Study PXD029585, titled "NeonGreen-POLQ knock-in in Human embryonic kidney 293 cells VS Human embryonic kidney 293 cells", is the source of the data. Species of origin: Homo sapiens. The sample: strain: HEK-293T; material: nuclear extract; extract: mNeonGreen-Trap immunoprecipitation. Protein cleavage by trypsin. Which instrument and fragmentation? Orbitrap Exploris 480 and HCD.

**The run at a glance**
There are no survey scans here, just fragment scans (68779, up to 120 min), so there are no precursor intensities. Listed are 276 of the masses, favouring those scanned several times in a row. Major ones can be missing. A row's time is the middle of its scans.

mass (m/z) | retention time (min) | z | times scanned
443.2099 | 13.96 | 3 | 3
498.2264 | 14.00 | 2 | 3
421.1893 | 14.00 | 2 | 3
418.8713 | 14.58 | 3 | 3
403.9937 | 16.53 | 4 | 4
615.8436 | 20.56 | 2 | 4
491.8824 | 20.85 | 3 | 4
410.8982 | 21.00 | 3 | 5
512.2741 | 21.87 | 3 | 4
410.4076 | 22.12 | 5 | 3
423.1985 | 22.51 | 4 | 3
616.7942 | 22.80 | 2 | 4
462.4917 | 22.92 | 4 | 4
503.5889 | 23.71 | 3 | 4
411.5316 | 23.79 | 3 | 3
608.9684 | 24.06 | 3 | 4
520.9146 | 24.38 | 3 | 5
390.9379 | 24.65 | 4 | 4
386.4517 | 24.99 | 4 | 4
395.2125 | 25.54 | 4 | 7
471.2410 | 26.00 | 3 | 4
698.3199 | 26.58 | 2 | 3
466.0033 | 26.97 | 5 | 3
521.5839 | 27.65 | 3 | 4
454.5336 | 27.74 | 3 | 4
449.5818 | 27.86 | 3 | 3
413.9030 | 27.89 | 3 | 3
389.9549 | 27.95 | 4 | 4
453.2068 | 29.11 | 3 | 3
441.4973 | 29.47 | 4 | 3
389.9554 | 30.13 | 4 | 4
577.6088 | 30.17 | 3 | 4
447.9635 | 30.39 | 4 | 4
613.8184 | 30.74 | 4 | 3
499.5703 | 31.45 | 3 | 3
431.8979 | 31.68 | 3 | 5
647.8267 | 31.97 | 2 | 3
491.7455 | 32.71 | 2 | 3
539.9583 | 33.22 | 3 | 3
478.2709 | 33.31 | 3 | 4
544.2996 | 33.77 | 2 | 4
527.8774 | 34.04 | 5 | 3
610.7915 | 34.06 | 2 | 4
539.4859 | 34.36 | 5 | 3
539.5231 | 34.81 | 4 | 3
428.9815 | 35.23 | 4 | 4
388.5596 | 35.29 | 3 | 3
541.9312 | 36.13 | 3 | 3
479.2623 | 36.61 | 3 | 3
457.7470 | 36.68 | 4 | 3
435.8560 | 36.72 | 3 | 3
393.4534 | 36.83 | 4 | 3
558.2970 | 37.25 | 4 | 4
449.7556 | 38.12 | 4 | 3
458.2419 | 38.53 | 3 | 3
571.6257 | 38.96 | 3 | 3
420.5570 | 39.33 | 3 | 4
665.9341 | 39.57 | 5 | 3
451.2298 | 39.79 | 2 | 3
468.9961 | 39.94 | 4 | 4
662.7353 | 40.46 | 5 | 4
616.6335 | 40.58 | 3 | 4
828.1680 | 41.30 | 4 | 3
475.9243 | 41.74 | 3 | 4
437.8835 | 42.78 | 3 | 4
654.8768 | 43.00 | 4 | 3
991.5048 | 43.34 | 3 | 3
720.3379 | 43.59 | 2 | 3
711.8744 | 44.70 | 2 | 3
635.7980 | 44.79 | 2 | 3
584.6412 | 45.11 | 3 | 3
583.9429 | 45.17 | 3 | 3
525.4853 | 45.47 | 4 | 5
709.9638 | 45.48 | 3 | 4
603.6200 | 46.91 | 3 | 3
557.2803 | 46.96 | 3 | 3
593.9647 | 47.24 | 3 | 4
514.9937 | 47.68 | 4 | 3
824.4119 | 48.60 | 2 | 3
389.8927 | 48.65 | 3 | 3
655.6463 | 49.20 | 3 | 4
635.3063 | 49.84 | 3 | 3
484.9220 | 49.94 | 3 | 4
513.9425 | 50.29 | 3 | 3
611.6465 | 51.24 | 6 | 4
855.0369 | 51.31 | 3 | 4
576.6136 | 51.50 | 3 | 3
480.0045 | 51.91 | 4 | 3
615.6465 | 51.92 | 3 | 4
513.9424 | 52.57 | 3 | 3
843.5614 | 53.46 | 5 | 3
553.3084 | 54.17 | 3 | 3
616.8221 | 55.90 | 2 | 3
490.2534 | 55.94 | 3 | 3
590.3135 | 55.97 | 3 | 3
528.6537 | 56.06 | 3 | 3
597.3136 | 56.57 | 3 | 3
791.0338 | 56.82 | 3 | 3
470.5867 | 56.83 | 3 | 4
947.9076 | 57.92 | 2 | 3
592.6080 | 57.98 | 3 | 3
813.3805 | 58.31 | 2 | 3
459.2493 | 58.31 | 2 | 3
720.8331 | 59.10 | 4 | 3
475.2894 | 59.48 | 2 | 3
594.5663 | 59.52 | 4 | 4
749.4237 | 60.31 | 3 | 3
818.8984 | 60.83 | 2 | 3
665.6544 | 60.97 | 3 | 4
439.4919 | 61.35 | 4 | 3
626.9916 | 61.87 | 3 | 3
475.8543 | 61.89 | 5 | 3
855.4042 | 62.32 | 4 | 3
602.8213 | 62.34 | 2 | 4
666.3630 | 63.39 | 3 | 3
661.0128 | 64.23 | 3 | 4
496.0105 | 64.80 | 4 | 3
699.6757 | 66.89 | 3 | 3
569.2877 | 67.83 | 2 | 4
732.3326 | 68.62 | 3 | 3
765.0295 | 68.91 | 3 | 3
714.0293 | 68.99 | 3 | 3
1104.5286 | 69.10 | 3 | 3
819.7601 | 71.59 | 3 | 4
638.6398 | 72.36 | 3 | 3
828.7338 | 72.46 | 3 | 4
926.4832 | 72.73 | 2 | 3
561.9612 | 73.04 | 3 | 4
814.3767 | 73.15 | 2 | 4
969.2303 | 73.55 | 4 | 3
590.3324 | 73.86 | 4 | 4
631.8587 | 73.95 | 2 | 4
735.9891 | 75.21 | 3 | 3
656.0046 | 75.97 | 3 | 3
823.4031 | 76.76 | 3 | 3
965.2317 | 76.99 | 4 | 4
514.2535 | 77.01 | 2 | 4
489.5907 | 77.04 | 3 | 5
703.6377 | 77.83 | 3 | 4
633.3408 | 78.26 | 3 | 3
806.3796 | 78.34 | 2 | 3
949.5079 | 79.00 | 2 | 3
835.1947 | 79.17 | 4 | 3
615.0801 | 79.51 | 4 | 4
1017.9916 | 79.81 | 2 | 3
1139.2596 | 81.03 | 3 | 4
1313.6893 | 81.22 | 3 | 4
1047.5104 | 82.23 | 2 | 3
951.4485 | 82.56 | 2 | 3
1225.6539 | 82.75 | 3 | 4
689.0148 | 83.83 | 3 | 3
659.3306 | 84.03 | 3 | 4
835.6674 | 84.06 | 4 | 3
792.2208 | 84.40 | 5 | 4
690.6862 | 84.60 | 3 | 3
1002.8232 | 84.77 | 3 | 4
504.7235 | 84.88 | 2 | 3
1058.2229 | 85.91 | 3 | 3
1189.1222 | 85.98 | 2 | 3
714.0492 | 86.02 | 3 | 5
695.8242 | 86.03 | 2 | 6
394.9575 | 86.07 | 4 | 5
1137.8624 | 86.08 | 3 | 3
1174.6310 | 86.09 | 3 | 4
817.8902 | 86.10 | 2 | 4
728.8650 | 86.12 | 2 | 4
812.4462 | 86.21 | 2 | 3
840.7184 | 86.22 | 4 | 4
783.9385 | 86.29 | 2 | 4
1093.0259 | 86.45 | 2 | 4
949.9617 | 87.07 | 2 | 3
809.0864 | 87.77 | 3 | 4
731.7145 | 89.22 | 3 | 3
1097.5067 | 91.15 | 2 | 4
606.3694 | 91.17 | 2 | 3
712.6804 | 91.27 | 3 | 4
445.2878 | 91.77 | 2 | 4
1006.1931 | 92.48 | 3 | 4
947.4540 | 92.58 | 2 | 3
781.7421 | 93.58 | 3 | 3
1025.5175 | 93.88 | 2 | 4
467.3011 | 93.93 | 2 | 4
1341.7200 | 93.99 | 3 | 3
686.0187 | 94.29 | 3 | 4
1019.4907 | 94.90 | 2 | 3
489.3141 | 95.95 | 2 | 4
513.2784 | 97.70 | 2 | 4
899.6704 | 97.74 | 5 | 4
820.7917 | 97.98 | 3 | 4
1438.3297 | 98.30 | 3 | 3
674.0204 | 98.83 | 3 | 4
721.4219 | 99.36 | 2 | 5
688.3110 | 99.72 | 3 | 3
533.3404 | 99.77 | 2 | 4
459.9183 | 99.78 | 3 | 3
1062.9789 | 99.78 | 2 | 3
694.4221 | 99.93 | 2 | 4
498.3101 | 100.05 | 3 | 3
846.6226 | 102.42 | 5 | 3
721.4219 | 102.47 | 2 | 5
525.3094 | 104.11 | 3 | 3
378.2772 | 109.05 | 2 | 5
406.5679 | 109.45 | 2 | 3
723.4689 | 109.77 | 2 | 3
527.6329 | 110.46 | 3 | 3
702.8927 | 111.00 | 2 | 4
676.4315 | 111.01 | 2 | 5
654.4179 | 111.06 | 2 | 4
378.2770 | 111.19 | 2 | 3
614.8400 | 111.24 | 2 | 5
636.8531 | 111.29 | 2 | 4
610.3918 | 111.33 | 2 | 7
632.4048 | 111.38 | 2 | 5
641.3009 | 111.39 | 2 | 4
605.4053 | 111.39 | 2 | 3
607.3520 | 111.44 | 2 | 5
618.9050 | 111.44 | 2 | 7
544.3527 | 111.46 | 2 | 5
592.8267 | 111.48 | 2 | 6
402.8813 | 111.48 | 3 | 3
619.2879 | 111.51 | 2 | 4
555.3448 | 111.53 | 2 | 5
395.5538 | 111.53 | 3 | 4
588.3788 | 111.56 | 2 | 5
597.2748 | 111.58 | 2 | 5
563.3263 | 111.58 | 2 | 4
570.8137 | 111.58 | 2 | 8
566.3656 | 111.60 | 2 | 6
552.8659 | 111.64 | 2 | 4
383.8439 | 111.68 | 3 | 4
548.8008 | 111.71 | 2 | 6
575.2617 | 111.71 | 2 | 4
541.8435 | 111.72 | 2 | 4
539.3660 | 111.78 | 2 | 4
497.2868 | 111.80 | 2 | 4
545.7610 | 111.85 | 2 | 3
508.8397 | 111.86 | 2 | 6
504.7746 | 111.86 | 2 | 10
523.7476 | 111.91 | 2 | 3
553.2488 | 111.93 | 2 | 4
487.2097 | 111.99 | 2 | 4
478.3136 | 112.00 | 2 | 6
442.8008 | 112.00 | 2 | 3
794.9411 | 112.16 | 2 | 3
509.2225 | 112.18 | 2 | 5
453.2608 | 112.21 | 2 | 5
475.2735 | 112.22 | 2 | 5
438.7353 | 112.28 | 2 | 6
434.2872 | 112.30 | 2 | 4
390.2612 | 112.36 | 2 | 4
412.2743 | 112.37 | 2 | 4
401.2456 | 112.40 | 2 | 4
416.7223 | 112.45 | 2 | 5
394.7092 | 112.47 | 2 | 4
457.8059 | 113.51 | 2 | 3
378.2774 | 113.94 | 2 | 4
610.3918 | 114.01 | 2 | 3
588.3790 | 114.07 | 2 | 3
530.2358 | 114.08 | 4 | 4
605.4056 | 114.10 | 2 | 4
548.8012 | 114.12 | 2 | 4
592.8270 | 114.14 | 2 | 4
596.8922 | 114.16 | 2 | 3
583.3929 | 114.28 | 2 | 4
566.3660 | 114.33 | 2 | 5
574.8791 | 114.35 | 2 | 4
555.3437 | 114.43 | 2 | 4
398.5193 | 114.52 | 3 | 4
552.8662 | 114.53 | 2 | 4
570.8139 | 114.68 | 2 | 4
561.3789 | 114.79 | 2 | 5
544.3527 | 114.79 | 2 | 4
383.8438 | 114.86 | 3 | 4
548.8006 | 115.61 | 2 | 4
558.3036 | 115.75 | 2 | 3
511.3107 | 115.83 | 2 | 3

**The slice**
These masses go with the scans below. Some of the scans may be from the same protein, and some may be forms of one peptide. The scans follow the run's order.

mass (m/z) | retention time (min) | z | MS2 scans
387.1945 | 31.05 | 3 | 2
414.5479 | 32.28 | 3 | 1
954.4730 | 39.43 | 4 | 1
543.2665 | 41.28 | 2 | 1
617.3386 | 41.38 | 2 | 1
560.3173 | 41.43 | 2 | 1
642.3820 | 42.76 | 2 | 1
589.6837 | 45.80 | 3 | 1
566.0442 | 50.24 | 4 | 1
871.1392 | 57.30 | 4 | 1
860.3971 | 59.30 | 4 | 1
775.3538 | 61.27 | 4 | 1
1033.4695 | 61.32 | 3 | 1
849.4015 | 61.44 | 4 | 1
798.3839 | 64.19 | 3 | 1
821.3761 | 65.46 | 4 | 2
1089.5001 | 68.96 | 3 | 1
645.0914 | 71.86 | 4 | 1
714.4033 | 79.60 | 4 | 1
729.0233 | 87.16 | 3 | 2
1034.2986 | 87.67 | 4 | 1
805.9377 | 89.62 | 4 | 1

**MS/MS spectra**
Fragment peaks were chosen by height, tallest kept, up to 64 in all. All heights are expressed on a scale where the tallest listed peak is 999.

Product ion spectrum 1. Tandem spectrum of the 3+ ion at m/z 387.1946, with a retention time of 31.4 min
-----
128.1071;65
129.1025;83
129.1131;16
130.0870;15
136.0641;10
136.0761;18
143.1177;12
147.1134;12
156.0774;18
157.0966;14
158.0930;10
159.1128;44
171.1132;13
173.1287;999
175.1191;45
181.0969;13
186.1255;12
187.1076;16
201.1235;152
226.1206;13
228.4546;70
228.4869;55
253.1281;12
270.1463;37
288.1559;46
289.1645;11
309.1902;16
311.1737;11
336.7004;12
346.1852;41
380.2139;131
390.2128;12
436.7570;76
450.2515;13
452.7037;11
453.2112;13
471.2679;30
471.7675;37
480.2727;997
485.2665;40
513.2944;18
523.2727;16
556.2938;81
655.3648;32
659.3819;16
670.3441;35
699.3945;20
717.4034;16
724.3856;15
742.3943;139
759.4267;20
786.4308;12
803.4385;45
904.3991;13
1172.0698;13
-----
Rank 1: VGVSM(ox)FNRPH - 0.75
Ion assignments:
129.10,a2
129.11,immonium R
156.08,y1
157.10,b2
253.13,y2
452.70,y7^2
523.27,y4
670.34,y5
904.40,y7

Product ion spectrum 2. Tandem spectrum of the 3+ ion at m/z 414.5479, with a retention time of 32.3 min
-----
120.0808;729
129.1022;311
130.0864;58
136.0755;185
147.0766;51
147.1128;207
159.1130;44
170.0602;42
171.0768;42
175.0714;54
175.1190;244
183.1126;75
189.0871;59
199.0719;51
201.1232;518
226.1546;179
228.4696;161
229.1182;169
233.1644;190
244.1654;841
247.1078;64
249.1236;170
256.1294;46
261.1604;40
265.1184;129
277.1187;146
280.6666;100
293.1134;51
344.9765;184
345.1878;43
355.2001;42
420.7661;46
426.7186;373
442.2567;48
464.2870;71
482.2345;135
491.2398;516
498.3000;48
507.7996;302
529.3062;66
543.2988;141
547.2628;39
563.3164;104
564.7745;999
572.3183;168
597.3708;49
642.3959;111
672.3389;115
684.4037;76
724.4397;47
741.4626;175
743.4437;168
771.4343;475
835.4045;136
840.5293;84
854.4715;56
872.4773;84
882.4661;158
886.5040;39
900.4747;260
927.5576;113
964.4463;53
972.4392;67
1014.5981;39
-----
Rank 1: IFEYETQRR - 0.99
Ion assignments:
120.08,immonium F
136.08,immonium Y
175.12,y1
233.16,a2
261.16,b2
280.67,y4^2
345.19,y5^2
426.72,y6^2
442.26,y3-NH3
482.23,y7-H2O^2
491.24,y7^2
543.30,y4-NH3
564.77,y8^2
672.34,y5-NH3
835.40,y6-NH3
964.45,y7-NH3
Further peaks fit a co-eluting peptide: VESSVVRIEPK (3+), giving y1 147.11, b2 229.12, y2 244.17, y5 642.40, y6 741.46, y7 840.53, y8 927.56, y9 1014.60

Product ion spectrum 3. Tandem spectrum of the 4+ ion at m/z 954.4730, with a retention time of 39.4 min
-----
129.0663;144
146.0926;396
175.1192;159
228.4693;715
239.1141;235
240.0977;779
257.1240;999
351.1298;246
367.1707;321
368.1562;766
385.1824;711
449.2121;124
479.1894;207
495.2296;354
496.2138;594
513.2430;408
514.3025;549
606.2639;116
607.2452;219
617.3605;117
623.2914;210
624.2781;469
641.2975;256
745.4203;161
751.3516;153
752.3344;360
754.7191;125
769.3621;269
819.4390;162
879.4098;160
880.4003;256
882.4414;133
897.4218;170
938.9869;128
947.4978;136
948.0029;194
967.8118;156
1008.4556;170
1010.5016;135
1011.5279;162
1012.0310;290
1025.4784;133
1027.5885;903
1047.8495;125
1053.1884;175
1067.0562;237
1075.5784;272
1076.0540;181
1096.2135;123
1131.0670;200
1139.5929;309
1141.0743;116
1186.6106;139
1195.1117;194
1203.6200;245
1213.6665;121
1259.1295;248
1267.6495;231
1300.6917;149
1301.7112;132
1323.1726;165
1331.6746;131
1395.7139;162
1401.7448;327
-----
Rank 1: QQQQQQQQQQQQQQQQQHVTSWPGKQVETLR - 0.99
Ion assignments:
175.12,y1
239.11,b2-H2O
240.10,b2-NH3
257.12,b2
367.17,b3-H2O
368.16,b3-NH3
385.18,b3
495.23,b4-H2O
496.21,b4-NH3
513.24,b4
514.30,y9^2
617.36,y5
623.29,b5-H2O
624.28,b5-NH3
641.30,b5
745.42,y6
751.35,b6-H2O
752.33,b6-NH3
769.36,b6
819.44,y14^2
879.41,b7-H2O
880.40,b7-NH3
897.42,b7
938.99,y16-NH3^2
947.50,y16^2
948.00,y16^2 13C
1008.46,b8-NH3
1011.53,y17^2
1012.03,y17^2 13C
1025.48,b8
1027.59,y9
1067.06,y18-NH3^2
1131.07,y19-NH3^2
1139.59,y19^2
1195.11,y20-NH3^2
1203.62,y20^2
1213.67,y10
1259.13,y21-NH3^2
1267.65,y21^2
1300.69,y11
1323.17,y22-NH3^2
1331.67,y22^2
1395.71,y23^2
1401.74,y12

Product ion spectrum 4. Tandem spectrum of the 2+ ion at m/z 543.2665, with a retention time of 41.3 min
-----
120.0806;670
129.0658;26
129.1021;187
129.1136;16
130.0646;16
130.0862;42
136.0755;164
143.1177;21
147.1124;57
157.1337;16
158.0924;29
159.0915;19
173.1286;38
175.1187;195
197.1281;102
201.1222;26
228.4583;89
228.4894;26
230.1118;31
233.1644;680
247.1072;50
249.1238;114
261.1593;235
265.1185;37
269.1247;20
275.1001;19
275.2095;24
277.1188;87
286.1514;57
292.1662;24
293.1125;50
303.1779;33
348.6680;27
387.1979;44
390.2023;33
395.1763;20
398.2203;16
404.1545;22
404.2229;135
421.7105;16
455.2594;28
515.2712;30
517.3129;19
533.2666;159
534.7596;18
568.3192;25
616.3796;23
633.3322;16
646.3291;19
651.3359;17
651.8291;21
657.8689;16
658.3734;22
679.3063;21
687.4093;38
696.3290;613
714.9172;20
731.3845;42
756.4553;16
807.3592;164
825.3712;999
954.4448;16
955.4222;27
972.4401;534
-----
Relative to scan 2, this peptide measures about 156.10 Da lighter. The peaks in common include scan 2's b2 and y1. Moved by the same mass, divided by the ion's charge: scan 2's y6^2 to 348.67 (y5^2 here).
Rank 1: IFEYETQR - 0.99
Ion assignments:
120.08,immonium F
129.11,immonium R
136.08,immonium Y
158.09,y1-NH3
175.12,y1
230.11,int(TQ)
233.16,a2
249.12,int(FE-CO)
261.16,b2
265.12,int(EY-CO)
275.10,int(EY-H2O)
277.12,int(FE)
286.15,y2-NH3
293.11,int(EY)
303.18,y2
348.67,y5^2
387.20,y3-NH3
390.20,b3
404.22,y3
533.27,y4
679.31,y5-NH3
696.33,y5
807.36,y6-H2O
825.37,y6
955.42,y7-NH3
972.44,y7

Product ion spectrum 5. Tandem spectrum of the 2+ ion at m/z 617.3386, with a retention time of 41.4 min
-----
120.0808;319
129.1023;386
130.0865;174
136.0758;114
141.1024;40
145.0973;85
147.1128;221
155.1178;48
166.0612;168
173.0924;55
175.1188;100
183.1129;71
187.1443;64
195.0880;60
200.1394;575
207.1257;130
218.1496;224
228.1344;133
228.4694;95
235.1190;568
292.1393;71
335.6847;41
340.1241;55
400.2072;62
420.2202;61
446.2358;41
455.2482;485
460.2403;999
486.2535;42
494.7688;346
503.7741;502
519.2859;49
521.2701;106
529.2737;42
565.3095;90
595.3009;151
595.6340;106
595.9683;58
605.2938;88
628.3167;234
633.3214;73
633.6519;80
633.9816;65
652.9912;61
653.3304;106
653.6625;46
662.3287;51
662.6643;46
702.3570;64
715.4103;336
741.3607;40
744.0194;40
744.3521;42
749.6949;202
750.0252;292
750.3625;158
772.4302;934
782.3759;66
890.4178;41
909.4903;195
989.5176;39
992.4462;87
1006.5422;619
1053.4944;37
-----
Rank 1: NIPHGPVVGSTR - 0.99
Ion assignments:
175.12,y1
195.09,int(HG)
200.14,a2
207.13,int(PH-CO)
228.13,b2
235.12,int(PH)
292.14,int(PHG)
420.22,y4
455.25,y9^2
494.77,y10-H2O^2
503.77,y10^2
519.29,y5
715.41,y7
772.43,y8
909.49,y9
989.52,y10-NH3
1006.54,y10

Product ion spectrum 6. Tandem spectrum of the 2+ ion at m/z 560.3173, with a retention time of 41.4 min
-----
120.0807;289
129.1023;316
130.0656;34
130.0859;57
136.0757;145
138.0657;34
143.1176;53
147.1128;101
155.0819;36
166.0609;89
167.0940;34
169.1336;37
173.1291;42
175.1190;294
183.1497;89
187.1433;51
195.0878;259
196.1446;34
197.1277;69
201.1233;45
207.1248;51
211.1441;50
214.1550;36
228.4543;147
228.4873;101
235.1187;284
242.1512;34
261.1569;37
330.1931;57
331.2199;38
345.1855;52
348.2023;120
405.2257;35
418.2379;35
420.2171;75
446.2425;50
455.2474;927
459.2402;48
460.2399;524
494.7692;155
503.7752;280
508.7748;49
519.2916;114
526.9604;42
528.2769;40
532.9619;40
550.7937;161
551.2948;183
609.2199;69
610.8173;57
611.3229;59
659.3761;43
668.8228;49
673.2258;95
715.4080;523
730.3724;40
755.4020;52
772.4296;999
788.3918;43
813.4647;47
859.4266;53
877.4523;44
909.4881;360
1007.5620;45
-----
Against scan 5, the neutral mass is about 114.04 Da lighter. Shared peaks include scan 5's y1, y4, y5, y7, y8, y9, y9^2 and y10^2.
Rank 1: IPHGPVVGSTR - 0.99
Ion assignments:
155.08,int(GP)
167.09,int(HG-CO)
169.13,int(PV-CO)
175.12,y1
183.15,a2
195.09,int(HG)
197.13,int(PV)
207.12,int(PH-CO)
211.14,b2
235.12,int(PH)
330.19,b3-H2O
345.19,y3-H2O
348.20,b3
405.23,b4
420.22,y4
446.24,y9-H2O^2
455.25,y9^2
494.77,y10-H2O^2
503.78,y10^2
519.29,y5
715.41,y7
755.40,y8-NH3
772.43,y8
909.49,y9

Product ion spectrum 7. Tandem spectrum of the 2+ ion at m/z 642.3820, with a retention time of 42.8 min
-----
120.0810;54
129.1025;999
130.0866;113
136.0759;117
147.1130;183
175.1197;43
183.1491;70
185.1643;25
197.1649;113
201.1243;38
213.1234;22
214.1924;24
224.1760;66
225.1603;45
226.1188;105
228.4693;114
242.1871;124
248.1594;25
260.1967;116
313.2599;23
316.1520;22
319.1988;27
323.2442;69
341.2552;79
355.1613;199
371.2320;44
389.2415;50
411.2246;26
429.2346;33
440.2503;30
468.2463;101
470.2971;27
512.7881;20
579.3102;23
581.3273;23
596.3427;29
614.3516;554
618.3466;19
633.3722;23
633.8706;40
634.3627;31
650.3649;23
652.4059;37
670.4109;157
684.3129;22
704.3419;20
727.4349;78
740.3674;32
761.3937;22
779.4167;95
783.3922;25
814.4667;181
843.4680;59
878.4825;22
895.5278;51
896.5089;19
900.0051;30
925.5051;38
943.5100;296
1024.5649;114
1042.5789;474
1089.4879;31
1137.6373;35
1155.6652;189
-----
Rank 1: KLVESLPQEIK - 0.99
Ion assignments:
129.10,y1-H2O
130.09,y1-NH3
147.11,y1
201.12,int(SL)
214.19,a2
224.18,b2-H2O
225.16,b2-NH3
226.12,int(PQ)
242.19,b2
260.20,y2
313.26,a3
316.15,int(VES)
323.24,b3-H2O
341.26,b3
355.16,int(PQE)
371.23,y3-H2O
389.24,y3
429.23,int(LVES)
468.25,int(LPQE)
470.30,b4
512.79,b9^2
596.34,y5-H2O
614.35,y5
633.37,precursor-H2O^2
633.87,precursor-NH3^2
652.41,b6-H2O
670.41,b6
727.43,y6
814.47,y7
895.53,b8
925.51,y8-H2O
943.51,y8
1024.56,b9
1042.58,y9
1155.67,y10

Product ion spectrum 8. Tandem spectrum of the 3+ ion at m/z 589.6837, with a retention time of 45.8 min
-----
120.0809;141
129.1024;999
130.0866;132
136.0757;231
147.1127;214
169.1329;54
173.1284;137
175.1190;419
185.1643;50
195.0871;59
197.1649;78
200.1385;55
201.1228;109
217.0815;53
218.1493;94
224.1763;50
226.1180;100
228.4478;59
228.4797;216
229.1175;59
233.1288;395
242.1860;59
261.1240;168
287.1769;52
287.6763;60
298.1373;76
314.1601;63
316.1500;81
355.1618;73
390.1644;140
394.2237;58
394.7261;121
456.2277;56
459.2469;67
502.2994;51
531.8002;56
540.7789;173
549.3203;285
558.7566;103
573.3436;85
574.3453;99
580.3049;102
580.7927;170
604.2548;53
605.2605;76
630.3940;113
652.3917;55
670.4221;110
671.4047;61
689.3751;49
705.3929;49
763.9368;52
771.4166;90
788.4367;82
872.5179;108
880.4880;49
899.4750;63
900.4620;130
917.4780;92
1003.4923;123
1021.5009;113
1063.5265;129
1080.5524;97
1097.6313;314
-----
Against scan 7, the neutral mass is about 483.28 Da heavier. Shared peaks include that scan's b2, b6 and y1. Moved by the same mass: that scan's y3 to 872.52 (y8 here), y5 to 1097.63 (y10 here).
Rank 1: KLVESLPQEIKANVAK - 0.90
Ion assignments:
129.10,y1-H2O
130.09,y1-NH3
147.11,y1
200.14,y2-H2O
201.12,y2-NH3
218.15,y2
224.18,b2-H2O
242.19,b2
298.14,int(VES-H2O)
316.15,int(VES)
355.16,int(PQE)
502.30,y5
549.32,y10^2
630.39,y6
670.42,b6
705.39,y13-NH3^2
872.52,y8
1097.63,y10

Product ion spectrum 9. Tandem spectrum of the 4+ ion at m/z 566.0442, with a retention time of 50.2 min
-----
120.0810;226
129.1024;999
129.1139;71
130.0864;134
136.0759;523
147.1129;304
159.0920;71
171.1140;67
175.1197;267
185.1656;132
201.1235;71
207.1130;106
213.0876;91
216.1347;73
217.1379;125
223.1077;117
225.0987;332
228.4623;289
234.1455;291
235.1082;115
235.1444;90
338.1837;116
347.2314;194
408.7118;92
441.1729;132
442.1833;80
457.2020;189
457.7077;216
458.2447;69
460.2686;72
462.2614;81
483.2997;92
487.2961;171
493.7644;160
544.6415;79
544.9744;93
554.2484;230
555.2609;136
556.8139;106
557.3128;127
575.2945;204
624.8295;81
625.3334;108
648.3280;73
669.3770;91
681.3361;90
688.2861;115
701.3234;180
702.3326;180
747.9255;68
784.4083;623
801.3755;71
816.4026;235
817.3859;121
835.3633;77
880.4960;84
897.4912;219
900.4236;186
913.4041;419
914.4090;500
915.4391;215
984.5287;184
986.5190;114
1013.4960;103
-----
Rank 1: IVKDGEEEIVYAVDFNHKR - 0.90
Ion assignments:
120.08,immonium F
129.11,immonium R
136.08,immonium Y
175.12,y1
185.17,a2
408.71,y6^2
458.24,y7^2
493.76,y8^2
575.29,y9^2
624.83,y10^2
625.33,y10^2 13C
816.40,y6
900.42,b8
986.52,y8

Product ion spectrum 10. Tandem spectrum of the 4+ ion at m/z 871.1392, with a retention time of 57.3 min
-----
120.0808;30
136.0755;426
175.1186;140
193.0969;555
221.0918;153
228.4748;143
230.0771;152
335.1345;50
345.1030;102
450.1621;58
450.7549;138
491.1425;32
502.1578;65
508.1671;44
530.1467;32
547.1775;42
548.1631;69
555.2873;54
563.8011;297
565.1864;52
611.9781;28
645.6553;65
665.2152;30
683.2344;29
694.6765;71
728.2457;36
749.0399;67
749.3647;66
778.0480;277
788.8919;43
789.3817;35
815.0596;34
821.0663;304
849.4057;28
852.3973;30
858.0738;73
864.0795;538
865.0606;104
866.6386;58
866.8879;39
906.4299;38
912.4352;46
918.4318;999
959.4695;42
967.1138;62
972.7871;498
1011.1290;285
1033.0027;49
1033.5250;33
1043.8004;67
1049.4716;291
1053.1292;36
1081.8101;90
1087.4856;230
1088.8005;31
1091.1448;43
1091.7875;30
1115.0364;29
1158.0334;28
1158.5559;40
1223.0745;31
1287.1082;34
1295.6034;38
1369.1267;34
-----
Rank 1: GYNDDYYEESYFTTRTYGEPESAGPSRAVR at M+1 - 0.99
Ion assignments:
120.08,immonium F
136.08,immonium Y
175.12,y1
193.10,a2
221.09,b2
230.08,int(ND)
335.13,b3
345.10,int(NDD)
450.16,b4
450.75,y9^2
508.17,int(YNDD)
547.18,b5-H2O
548.16,b5-NH3
555.29,y11-NH3^2
563.80,y11^2
565.19,b5
611.98,y17^3
645.66,y18^3
694.68,y19^3
728.25,b6
749.04,y20^3
778.05,y21^3
788.89,y15^2
821.07,y22^3
864.08,y23^3
866.64,precursor-NH3^4
866.89,precursor-NH3^4 13C
918.43,y24^3
959.47,y18-NH3^2
972.79,y25^3
1011.13,y26^3
1033.00,y19-NH3^2
1049.47,y27^3
1087.49,y28^3
1287.11,y23-NH3^2
1295.60,y23^2

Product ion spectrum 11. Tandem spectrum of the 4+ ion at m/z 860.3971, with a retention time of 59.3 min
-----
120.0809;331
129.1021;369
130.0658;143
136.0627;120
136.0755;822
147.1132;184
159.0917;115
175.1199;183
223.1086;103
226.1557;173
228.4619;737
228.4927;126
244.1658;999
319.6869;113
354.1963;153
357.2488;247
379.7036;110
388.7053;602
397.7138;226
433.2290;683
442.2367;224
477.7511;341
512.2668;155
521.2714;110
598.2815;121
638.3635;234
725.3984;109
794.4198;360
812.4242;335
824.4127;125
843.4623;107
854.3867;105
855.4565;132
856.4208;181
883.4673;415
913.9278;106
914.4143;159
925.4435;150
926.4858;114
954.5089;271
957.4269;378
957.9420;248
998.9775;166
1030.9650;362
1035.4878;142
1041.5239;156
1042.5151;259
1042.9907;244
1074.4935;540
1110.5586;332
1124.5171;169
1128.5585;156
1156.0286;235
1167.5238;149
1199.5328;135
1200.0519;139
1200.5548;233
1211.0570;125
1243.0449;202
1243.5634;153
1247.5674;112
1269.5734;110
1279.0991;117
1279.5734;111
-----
Rank 1: RLSPPSSSAASSYSFSDLNSTRGDADM(ox)YDLPK - 0.90
Ion assignments:
120.08,immonium F
129.10,y1-H2O
136.08,immonium Y
147.11,y1
226.16,y2-H2O
244.17,y2
319.69,b6^2
354.20,b7-H2O^2
357.25,y3
397.71,b8-H2O^2
433.23,b9-H2O^2
442.24,b9^2
477.75,b10^2
512.27,b11-H2O^2
521.27,b11^2
638.36,b6
725.40,b7
794.42,b8-H2O
812.42,b8
883.47,b9
913.93,y16^2
954.51,b10
957.43,y17^2
1030.97,y18^2
1041.52,b11
1074.49,y19^2
1110.56,b12-H2O
1128.56,b12
1156.03,y20^2
1199.53,y21^2
1211.06,y22-CH4SO^2
1243.04,y22^2
1269.57,y23-H2O^2
1279.57,y11-NH3

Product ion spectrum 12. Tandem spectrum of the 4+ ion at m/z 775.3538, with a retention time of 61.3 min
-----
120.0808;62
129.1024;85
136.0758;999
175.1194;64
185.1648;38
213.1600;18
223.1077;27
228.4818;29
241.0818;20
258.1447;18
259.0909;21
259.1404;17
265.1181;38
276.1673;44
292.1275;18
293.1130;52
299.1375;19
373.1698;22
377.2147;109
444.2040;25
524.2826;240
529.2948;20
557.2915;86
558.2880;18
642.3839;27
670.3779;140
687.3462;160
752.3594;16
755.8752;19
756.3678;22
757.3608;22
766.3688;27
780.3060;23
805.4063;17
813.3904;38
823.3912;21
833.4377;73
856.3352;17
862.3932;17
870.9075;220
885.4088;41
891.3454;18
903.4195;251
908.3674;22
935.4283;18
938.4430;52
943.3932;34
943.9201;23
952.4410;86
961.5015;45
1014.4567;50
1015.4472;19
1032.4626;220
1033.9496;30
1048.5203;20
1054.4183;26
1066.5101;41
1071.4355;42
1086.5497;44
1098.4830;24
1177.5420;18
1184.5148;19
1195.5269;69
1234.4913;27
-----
Rank 1: KEDALLYQSKGYNDDYYEESYFTTR - 0.99
Ion assignments:
120.08,immonium F
136.08,immonium Y
175.12,y1
241.08,int(EE-H2O)
258.14,b2
259.09,int(EE)
259.14,y2-NH3
265.12,int(YE-CO)
276.17,y2
292.13,int(YQ)
293.11,int(YE)
373.17,b3
377.21,y3
444.20,b4
524.28,y4
529.29,a5
557.29,b5
642.38,a6
670.38,b6
687.35,y5
755.88,b13^2
756.37,y6-H2O
757.36,y6-NH3
813.39,b14^2
833.44,b7
862.39,b15-NH3^2
870.91,b15^2
885.41,y7-H2O
903.42,y7
943.92,b16-NH3^2
952.44,b16^2
961.50,b8
1014.46,y8-H2O
1015.45,y8-NH3
1032.46,y8
1048.52,b9
1098.48,b18^2
1195.53,y9

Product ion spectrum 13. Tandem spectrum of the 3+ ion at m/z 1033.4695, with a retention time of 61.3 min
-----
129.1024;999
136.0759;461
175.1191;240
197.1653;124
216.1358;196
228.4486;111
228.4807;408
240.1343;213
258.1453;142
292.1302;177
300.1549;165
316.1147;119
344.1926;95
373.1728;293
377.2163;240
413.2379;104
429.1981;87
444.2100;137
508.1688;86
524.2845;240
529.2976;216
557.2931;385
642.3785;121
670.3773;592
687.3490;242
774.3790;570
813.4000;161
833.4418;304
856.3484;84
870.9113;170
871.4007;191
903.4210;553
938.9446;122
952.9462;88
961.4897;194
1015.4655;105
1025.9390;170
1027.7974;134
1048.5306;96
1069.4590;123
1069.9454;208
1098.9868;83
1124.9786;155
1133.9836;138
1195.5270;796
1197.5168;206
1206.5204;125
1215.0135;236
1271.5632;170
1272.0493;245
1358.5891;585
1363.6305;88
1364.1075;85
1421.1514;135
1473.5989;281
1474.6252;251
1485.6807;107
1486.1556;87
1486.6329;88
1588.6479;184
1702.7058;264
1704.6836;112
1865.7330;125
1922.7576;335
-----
The same neutral mass as scan 12, at another charge and at about the same time. The peaks in common include scan 12's b14^2, b15^2, y1, y3, y4, y5, y7 and y9.
Rank 1: KEDALLYQSKGYNDDYYEESYFTTR - 0.99
Ion assignments:
136.08,immonium Y
175.12,y1
216.14,int(SK)
240.13,b2-H2O
258.15,b2
292.13,int(YQ)
300.15,int(DAL)
316.11,int(EDA)
344.19,int(QSK)
373.17,b3
377.22,y3
413.24,int(DALL)
429.20,int(EDAL)
444.21,b4
508.17,int(YNDD)
524.28,y4
529.30,a5
557.29,b5
642.38,a6
670.38,b6
687.35,y5
774.38,y6
813.40,b14^2
833.44,b7
870.91,b15^2
903.42,y7
961.49,b8
1025.94,y16^2
1027.80,precursor-NH3^3
1048.53,b9
1069.46,y17^2
1124.98,y18-NH3^2
1195.53,y9
1197.52,b20-H2O^2
1206.52,b20^2
1215.01,y19^2
1271.56,y20^2
1358.59,y10
1363.63,y22^2
1421.15,y23^2
1473.60,y11
1588.65,y12
1702.71,y13
1865.73,y14
1922.76,y15

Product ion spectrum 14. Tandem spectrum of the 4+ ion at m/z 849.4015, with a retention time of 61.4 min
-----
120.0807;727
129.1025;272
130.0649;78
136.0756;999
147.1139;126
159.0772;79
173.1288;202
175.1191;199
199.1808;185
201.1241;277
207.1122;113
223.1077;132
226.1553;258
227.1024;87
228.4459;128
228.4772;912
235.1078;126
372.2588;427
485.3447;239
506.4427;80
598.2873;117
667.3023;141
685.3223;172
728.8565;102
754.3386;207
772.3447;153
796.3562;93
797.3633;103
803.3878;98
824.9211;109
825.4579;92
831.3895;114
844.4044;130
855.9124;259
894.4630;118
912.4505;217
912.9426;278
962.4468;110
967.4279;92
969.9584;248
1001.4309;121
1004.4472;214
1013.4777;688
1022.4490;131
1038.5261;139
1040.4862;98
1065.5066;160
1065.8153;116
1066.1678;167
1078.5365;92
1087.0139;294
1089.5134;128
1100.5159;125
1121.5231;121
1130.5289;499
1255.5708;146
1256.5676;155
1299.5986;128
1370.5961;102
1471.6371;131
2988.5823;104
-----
Rank 1: LSPPSSSAASSYSFSDLNSTRGDADMYDLPKK - 0.90
Ion assignments:
120.08,immonium F
129.10,y1-H2O
136.08,immonium Y
147.11,y1
159.08,int(SA)
173.13,a2
201.12,b2
207.11,int(SF-CO)
226.16,int(PK)
235.11,int(SF)
372.26,y3
485.34,y4
598.29,y10^2
855.91,y15^2
894.46,y7
912.45,y16^2
969.96,y17^2
1013.48,y18^2
1065.51,y30^3
1087.01,y19^2
1100.52,b22^2
1121.52,y20-H2O^2
1130.53,y20^2
1255.57,y22^2

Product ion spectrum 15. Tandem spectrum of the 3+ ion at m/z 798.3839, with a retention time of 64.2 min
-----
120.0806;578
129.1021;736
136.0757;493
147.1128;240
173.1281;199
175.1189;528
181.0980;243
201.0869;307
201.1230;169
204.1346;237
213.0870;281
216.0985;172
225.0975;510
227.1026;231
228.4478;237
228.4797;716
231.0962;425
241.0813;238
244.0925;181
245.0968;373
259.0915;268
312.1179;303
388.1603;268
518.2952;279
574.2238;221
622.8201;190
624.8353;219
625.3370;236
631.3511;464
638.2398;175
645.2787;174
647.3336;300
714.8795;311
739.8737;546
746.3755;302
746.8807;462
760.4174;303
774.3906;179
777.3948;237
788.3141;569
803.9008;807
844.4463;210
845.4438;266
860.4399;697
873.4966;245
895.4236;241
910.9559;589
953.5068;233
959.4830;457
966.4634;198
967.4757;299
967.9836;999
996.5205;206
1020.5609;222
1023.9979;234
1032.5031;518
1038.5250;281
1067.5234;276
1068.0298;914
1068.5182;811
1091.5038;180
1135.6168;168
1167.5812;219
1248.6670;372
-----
Rank 1: EEAENTLQSFRQDVDNASLAR - 0.99
Ion assignments:
120.08,immonium F
173.13,int(SL-CO)
175.12,y1
201.09,int(EA)
201.12,int(SL)
216.10,int(NT)
231.10,a2
241.08,b2-H2O
244.09,int(EN)
259.09,b2
312.12,b3-H2O
622.82,y11^2
631.35,y6
739.87,y13^2
746.38,y7
803.90,y14^2
845.44,y8
860.44,y15^2
910.96,y16^2
959.48,y17-NH3^2
967.98,y17^2
1024.00,y18-NH3^2
1032.50,y18^2
1068.03,y19^2

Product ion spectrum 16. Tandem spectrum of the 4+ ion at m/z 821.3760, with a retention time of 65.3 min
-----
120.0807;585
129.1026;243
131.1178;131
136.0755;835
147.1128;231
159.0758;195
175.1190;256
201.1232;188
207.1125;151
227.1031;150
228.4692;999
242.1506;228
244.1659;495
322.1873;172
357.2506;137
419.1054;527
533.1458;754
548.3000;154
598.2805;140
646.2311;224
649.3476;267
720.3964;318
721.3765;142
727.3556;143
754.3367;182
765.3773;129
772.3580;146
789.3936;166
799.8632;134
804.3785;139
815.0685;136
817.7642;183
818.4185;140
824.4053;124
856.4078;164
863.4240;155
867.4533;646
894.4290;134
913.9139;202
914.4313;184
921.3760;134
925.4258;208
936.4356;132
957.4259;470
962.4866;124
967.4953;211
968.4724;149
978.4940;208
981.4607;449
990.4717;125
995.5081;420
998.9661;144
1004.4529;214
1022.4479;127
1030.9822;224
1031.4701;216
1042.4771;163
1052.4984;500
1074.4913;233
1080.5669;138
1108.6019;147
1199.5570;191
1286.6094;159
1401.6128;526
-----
Against scan 11, the neutral mass is about 156.08 Da lighter. Shared peaks include that scan's y1, y2, y3, y16^2, y17^2, y18^2 and y19^2.
Rank 1: LSPPSSSAASSYSFSDLNSTRGDADM(ox)YDLPK - 0.90
Ion assignments:
120.08,immonium F
129.10,y1-H2O
136.08,immonium Y
147.11,y1
201.12,b2
244.17,y2
357.25,y3
727.36,b8
799.86,y14^2
824.41,y15-CH4SO^2
856.41,y15^2
913.91,y16^2
957.43,y17^2
998.97,y18-CH4SO^2
1022.45,y18-NH3^2
1030.98,y18^2
1042.48,y19-CH4SO^2
1074.49,y19^2
Further peaks fit a co-eluting peptide: LQDSFASETNLDFR (2+), giving y1 175.12, b2 242.15, y2 322.19, y7 894.43, y8 981.46, y9 1052.50, y11 1286.61

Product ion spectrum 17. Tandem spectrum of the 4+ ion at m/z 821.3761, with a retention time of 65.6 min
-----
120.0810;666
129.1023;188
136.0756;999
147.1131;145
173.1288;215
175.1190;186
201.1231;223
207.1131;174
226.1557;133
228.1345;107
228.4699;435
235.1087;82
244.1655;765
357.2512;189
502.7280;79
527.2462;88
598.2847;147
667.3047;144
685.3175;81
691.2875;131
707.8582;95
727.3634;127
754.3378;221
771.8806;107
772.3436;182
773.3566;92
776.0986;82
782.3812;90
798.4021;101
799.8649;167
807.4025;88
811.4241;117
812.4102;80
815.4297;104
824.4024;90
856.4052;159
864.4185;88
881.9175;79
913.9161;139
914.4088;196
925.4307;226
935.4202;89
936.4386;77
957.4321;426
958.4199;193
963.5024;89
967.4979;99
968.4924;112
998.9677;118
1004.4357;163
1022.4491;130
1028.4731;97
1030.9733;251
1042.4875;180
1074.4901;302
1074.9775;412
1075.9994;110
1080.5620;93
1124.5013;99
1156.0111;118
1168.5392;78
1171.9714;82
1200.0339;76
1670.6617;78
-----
The same precursor as scan 16 and at about the same time. Recurring here: that scan's y2, y3, y14^2, y15^2, y16^2, y17^2, y18^2 and y19^2.
Rank 1: LSPPSSSAASSYSFSDLNSTRGDADM(ox)YDLPK - 0.90
Ion assignments:
120.08,immonium F
129.10,y1-H2O
136.08,immonium Y
147.11,y1
173.13,a2
201.12,b2
207.11,int(SF-CO)
226.16,y2-H2O
228.13,int(LN)
235.11,int(SF)
244.17,y2
357.25,y3
527.25,int(PPSSSA)
727.36,b8
782.38,y6
798.40,b9
799.86,y14^2
824.40,y15-CH4SO^2
856.41,y15^2
881.92,y16-CH4SO^2
913.92,y16^2
925.43,y17-CH4SO^2
957.43,y17^2
998.97,y18-CH4SO^2
1022.45,y18-NH3^2
1030.97,y18^2
1042.49,y19-CH4SO^2
1074.49,y19^2
1156.01,y20^2

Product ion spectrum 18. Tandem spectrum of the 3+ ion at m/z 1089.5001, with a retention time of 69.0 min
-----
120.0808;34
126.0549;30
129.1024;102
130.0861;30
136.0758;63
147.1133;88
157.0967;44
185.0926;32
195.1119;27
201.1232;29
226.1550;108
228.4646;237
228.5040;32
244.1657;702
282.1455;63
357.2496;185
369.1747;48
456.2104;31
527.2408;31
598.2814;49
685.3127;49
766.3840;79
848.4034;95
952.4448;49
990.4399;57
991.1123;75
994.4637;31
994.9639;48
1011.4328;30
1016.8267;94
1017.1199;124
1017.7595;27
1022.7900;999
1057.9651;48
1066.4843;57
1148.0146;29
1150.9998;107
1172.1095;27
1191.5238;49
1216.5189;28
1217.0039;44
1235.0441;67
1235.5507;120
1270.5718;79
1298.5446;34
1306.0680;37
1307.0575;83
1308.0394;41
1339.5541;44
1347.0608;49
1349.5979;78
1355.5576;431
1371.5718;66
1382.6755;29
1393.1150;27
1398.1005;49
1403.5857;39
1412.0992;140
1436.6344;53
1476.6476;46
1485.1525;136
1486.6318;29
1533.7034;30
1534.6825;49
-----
Against scan 16, this peptide measures about 16.00 Da lighter. The peaks in common include that scan's b2, y1, y2 and y3. Moved by the same mass, divided by the ion's charge: that scan's y15^2 to 848.40, y19^2 to 1066.48.
Rank 1: LSPPSSSAASSYSFSDLNSTRGDADMYDLPK - 0.99
Ion assignments:
120.08,immonium F
129.10,y1-H2O
130.09,y1-NH3
136.08,immonium Y
147.11,y1
201.12,b2
226.16,y2-H2O
244.17,y2
282.15,int(SPP)
357.25,y3
369.17,int(SPPS)
456.21,int(PPSSS)
766.38,y6
848.40,y15^2
952.44,y8
990.44,y28^3
1022.79,y29^3
1057.97,y19-NH3^2
1066.48,y19^2
1148.01,y20^2
1191.52,y21^2
1235.04,y22^2
1235.55,y22^2 13C
1270.57,y23^2
1306.07,y24^2
1349.60,y25^2
1393.12,y26^2
1398.10,b27^2
1436.63,y27^2
1476.65,y28-NH3^2
1485.15,y28^2
1533.70,y29^2

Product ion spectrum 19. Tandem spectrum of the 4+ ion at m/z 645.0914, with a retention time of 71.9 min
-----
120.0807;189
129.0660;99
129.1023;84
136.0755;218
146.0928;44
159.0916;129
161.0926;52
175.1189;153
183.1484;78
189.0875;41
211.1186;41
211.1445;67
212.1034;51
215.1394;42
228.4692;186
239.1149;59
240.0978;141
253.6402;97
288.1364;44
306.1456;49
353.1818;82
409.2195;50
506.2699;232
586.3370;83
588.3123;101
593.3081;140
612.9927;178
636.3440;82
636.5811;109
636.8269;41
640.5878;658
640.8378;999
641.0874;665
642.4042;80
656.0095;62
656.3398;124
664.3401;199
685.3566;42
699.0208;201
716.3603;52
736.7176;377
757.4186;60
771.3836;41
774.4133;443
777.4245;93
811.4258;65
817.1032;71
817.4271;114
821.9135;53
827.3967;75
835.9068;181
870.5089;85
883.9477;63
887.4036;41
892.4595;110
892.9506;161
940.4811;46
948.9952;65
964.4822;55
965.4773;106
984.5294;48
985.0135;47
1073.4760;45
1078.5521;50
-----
Rank 1: QQLLEEERTRFQELLASPAYR - 0.99
Ion assignments:
120.08,immonium F
136.08,immonium Y
175.12,y1
239.11,b2-H2O
240.10,b2-NH3
253.64,y4^2
353.18,b3-NH3
409.22,y3
506.27,y4
593.31,y5
612.99,y15^3
640.59,precursor-H2O^4
640.84,precursor-NH3^4
641.09,precursor-NH3^4 13C
656.01,y16^3
656.34,y16^3 13C
664.34,y6
699.02,y17^3
736.72,y18^3
771.38,b12-NH3^2
774.41,y19^3
777.42,y7
817.10,y20^3
835.91,b13-NH3^2
892.46,b14-NH3^2
949.00,b15-NH3^2

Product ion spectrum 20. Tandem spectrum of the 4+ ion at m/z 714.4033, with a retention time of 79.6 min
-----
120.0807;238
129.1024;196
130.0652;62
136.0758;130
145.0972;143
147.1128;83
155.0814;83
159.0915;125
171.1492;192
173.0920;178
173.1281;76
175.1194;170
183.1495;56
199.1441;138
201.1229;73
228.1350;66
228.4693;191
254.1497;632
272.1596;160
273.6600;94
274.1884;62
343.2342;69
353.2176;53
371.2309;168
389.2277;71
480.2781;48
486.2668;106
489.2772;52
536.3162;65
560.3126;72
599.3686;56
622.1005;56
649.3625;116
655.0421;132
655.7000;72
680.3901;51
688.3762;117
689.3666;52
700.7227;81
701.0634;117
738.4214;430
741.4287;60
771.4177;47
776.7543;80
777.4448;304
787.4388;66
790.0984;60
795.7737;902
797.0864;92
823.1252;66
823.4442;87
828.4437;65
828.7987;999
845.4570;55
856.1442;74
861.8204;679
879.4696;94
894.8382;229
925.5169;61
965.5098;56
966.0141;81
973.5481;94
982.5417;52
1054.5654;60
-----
Rank 1: ATVVVGDLHPLRDALPELLGLEAGSRR - 0.99
Ion assignments:
145.10,a2
155.08,b2-H2O
171.15,int(VV-CO)
173.09,b2
173.13,int(TV-CO)
175.12,y1
199.14,int(VV)
201.12,int(TV)
254.15,b3-H2O
272.16,b3
273.66,y5^2
343.23,a4
353.22,b4-H2O
371.23,b4
486.27,b10-H2O^2
536.32,y10^2
649.36,y12^2
655.04,y18^3
700.72,y19^3
701.06,y19^3 13C
738.42,y20^3
741.43,y14^2
771.42,y7-NH3
776.75,y21^3
795.77,y22^3
828.44,y8-NH3
828.80,y23^3
845.46,y8
861.82,y24^3
894.84,y25^3
973.55,y18-NH3^2

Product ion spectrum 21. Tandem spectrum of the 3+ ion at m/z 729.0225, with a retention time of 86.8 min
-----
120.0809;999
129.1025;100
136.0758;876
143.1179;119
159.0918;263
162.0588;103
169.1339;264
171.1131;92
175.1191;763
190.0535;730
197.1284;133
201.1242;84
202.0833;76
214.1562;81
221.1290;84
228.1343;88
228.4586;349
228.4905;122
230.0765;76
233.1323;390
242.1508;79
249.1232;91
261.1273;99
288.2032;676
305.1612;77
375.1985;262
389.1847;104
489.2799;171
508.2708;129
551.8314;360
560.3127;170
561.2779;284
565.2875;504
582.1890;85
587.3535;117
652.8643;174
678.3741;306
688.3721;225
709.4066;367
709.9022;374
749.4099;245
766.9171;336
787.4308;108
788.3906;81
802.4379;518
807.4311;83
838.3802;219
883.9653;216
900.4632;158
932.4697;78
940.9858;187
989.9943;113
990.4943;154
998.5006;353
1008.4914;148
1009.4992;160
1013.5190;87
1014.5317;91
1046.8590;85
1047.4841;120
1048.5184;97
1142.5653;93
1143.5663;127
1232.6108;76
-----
Rank 1: (ac)-M(ox)DNYADLSDTELTTLLRR - 0.99
Ion assignments:
136.08,immonium Y
162.06,a1
175.12,y1
190.05,b1
551.83,y9^2
582.19,b4
652.86,y11^2
709.41,y12^2
709.90,y12^2 13C
766.92,y13^2
802.44,y14^2
883.97,y15^2
932.47,y16-NH3^2
940.99,y16^2
989.99,y17-NH3^2
990.49,y17-NH3^2 13C
998.50,y17^2

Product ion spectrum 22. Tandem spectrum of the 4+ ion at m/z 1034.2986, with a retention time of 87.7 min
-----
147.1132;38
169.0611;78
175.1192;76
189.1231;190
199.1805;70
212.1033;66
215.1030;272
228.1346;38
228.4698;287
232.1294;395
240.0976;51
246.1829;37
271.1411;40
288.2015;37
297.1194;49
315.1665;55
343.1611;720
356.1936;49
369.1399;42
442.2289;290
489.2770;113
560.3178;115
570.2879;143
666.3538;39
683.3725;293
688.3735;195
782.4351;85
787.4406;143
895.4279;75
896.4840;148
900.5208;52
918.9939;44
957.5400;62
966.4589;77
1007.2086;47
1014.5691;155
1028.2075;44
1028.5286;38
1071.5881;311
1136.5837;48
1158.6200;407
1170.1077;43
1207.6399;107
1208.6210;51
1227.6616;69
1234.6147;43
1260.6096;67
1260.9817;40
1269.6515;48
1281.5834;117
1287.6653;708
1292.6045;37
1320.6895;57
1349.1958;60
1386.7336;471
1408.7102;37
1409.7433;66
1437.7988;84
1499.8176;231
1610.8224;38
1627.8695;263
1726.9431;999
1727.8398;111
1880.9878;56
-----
Rank 1: LLEGEESRISLPLPNFSSLNLRETNLDSLPLVDTHSK - 0.60
Ion assignments:
147.11,y1
199.18,a2
896.48,y8
1170.11,y21^2
1227.66,b11
1349.20,y24^2
1437.80,b13
1880.99,y34-H2O^2

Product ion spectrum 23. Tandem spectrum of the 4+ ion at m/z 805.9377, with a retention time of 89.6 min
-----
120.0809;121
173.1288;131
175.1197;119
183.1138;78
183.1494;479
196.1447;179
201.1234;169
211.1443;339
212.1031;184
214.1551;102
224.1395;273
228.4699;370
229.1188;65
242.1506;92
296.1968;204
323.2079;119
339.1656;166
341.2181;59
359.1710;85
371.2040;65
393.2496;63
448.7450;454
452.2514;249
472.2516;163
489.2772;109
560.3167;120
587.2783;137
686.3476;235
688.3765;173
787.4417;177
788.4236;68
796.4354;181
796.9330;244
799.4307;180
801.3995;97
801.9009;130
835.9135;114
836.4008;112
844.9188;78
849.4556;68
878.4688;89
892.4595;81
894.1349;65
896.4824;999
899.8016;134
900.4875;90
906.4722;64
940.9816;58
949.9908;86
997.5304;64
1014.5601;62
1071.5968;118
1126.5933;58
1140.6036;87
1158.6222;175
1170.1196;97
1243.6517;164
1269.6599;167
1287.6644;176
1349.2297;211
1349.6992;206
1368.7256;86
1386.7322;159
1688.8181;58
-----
Rank 1: ISLPLPNFSSLNLRETNLDSLPLVDTHSK - 0.90
Ion assignments:
120.08,immonium F
173.13,a2
183.11,b2-H2O
201.12,b2
296.20,b3-H2O
341.22,int(LNL)
359.17,int(PNF)
371.20,y3
393.25,b4-H2O
448.75,y8^2
472.25,y4
587.28,y5
686.35,y6
799.43,y7
878.47,y8-H2O
896.48,y8
899.80,y24^3
1126.59,y20^2
1170.12,y21^2
1243.65,y22^2

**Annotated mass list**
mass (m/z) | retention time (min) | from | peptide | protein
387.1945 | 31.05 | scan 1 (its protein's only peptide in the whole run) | VGVSM(ox)FNRPH (uncertain) | TMEM14C, if the peptide is right (rests on one peptide)
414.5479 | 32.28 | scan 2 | IFEYETQRR | EMD
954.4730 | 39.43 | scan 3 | QQQQQQQQQQQQQQQQQHVTSWPGKQVETLR | VEZF1
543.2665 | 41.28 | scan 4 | IFEYETQR | EMD
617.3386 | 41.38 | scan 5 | NIPHGPVVGSTR | EMD
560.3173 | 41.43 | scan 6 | IPHGPVVGSTR | EMD
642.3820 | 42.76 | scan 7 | KLVESLPQEIK | MRPL12
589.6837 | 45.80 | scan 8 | KLVESLPQEIKANVAK | MRPL12
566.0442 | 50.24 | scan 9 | IVKDGEEEIVYAVDFNHKR | CPSF2
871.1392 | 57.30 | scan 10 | GYNDDYYEESYFTTRTYGEPESAGPSRAVR at M+1 | EMD
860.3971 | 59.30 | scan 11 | RLSPPSSSAASSYSFSDLNSTRGDADM(ox)YDLPK | EMD
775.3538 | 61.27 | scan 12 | KEDALLYQSKGYNDDYYEESYFTTR | EMD
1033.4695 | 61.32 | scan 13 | KEDALLYQSKGYNDDYYEESYFTTR | EMD
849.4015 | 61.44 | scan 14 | LSPPSSSAASSYSFSDLNSTRGDADMYDLPKK | EMD
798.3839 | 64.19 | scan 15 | EEAENTLQSFRQDVDNASLAR | VIM
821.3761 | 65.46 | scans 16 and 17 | LSPPSSSAASSYSFSDLNSTRGDADM(ox)YDLPK | EMD
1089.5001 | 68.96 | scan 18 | LSPPSSSAASSYSFSDLNSTRGDADMYDLPK | EMD
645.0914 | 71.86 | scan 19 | QQLLEEERTRFQELLASPAYR | SLX9
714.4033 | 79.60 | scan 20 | ATVVVGDLHPLRDALPELLGLEAGSRR | SLX9
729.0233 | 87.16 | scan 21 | (ac)-M(ox)DNYADLSDTELTTLLRR | EMD
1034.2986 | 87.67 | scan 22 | LLEGEESRISLPLPNFSSLNLRETNLDSLPLVDTHSK (uncertain) | VIM, if the peptide is right
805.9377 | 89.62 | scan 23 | ISLPLPNFSSLNLRETNLDSLPLVDTHSK | VIM

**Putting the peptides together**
- Scans 2, 4, 5, 6, 10, 11, 12, 13, 14, 16, 17, 18 and 21: 10 peptides of Emerin (EMD, P50402). These scans cover residues 1-18, 20-31 and 38-118 of its 254 residues.
- Scans 7 and 8: 2 peptides of Large ribosomal subunit protein bL12m (MRPL12, P52815). These scans cover residues 163-178 of its 198 residues.
- Scans 15 and 23: 2 peptides of Vimentin (VIM, P08670). These scans cover residues 197-217 and 411-439 of its 466 residues. Scan 22 may belong here too.
- Scans 19 and 20: 2 peptides of Ribosome biogenesis protein SLX9 homolog (SLX9, Q9NSI2). These scans cover residues 137-163 and 187-207 of its 230 residues.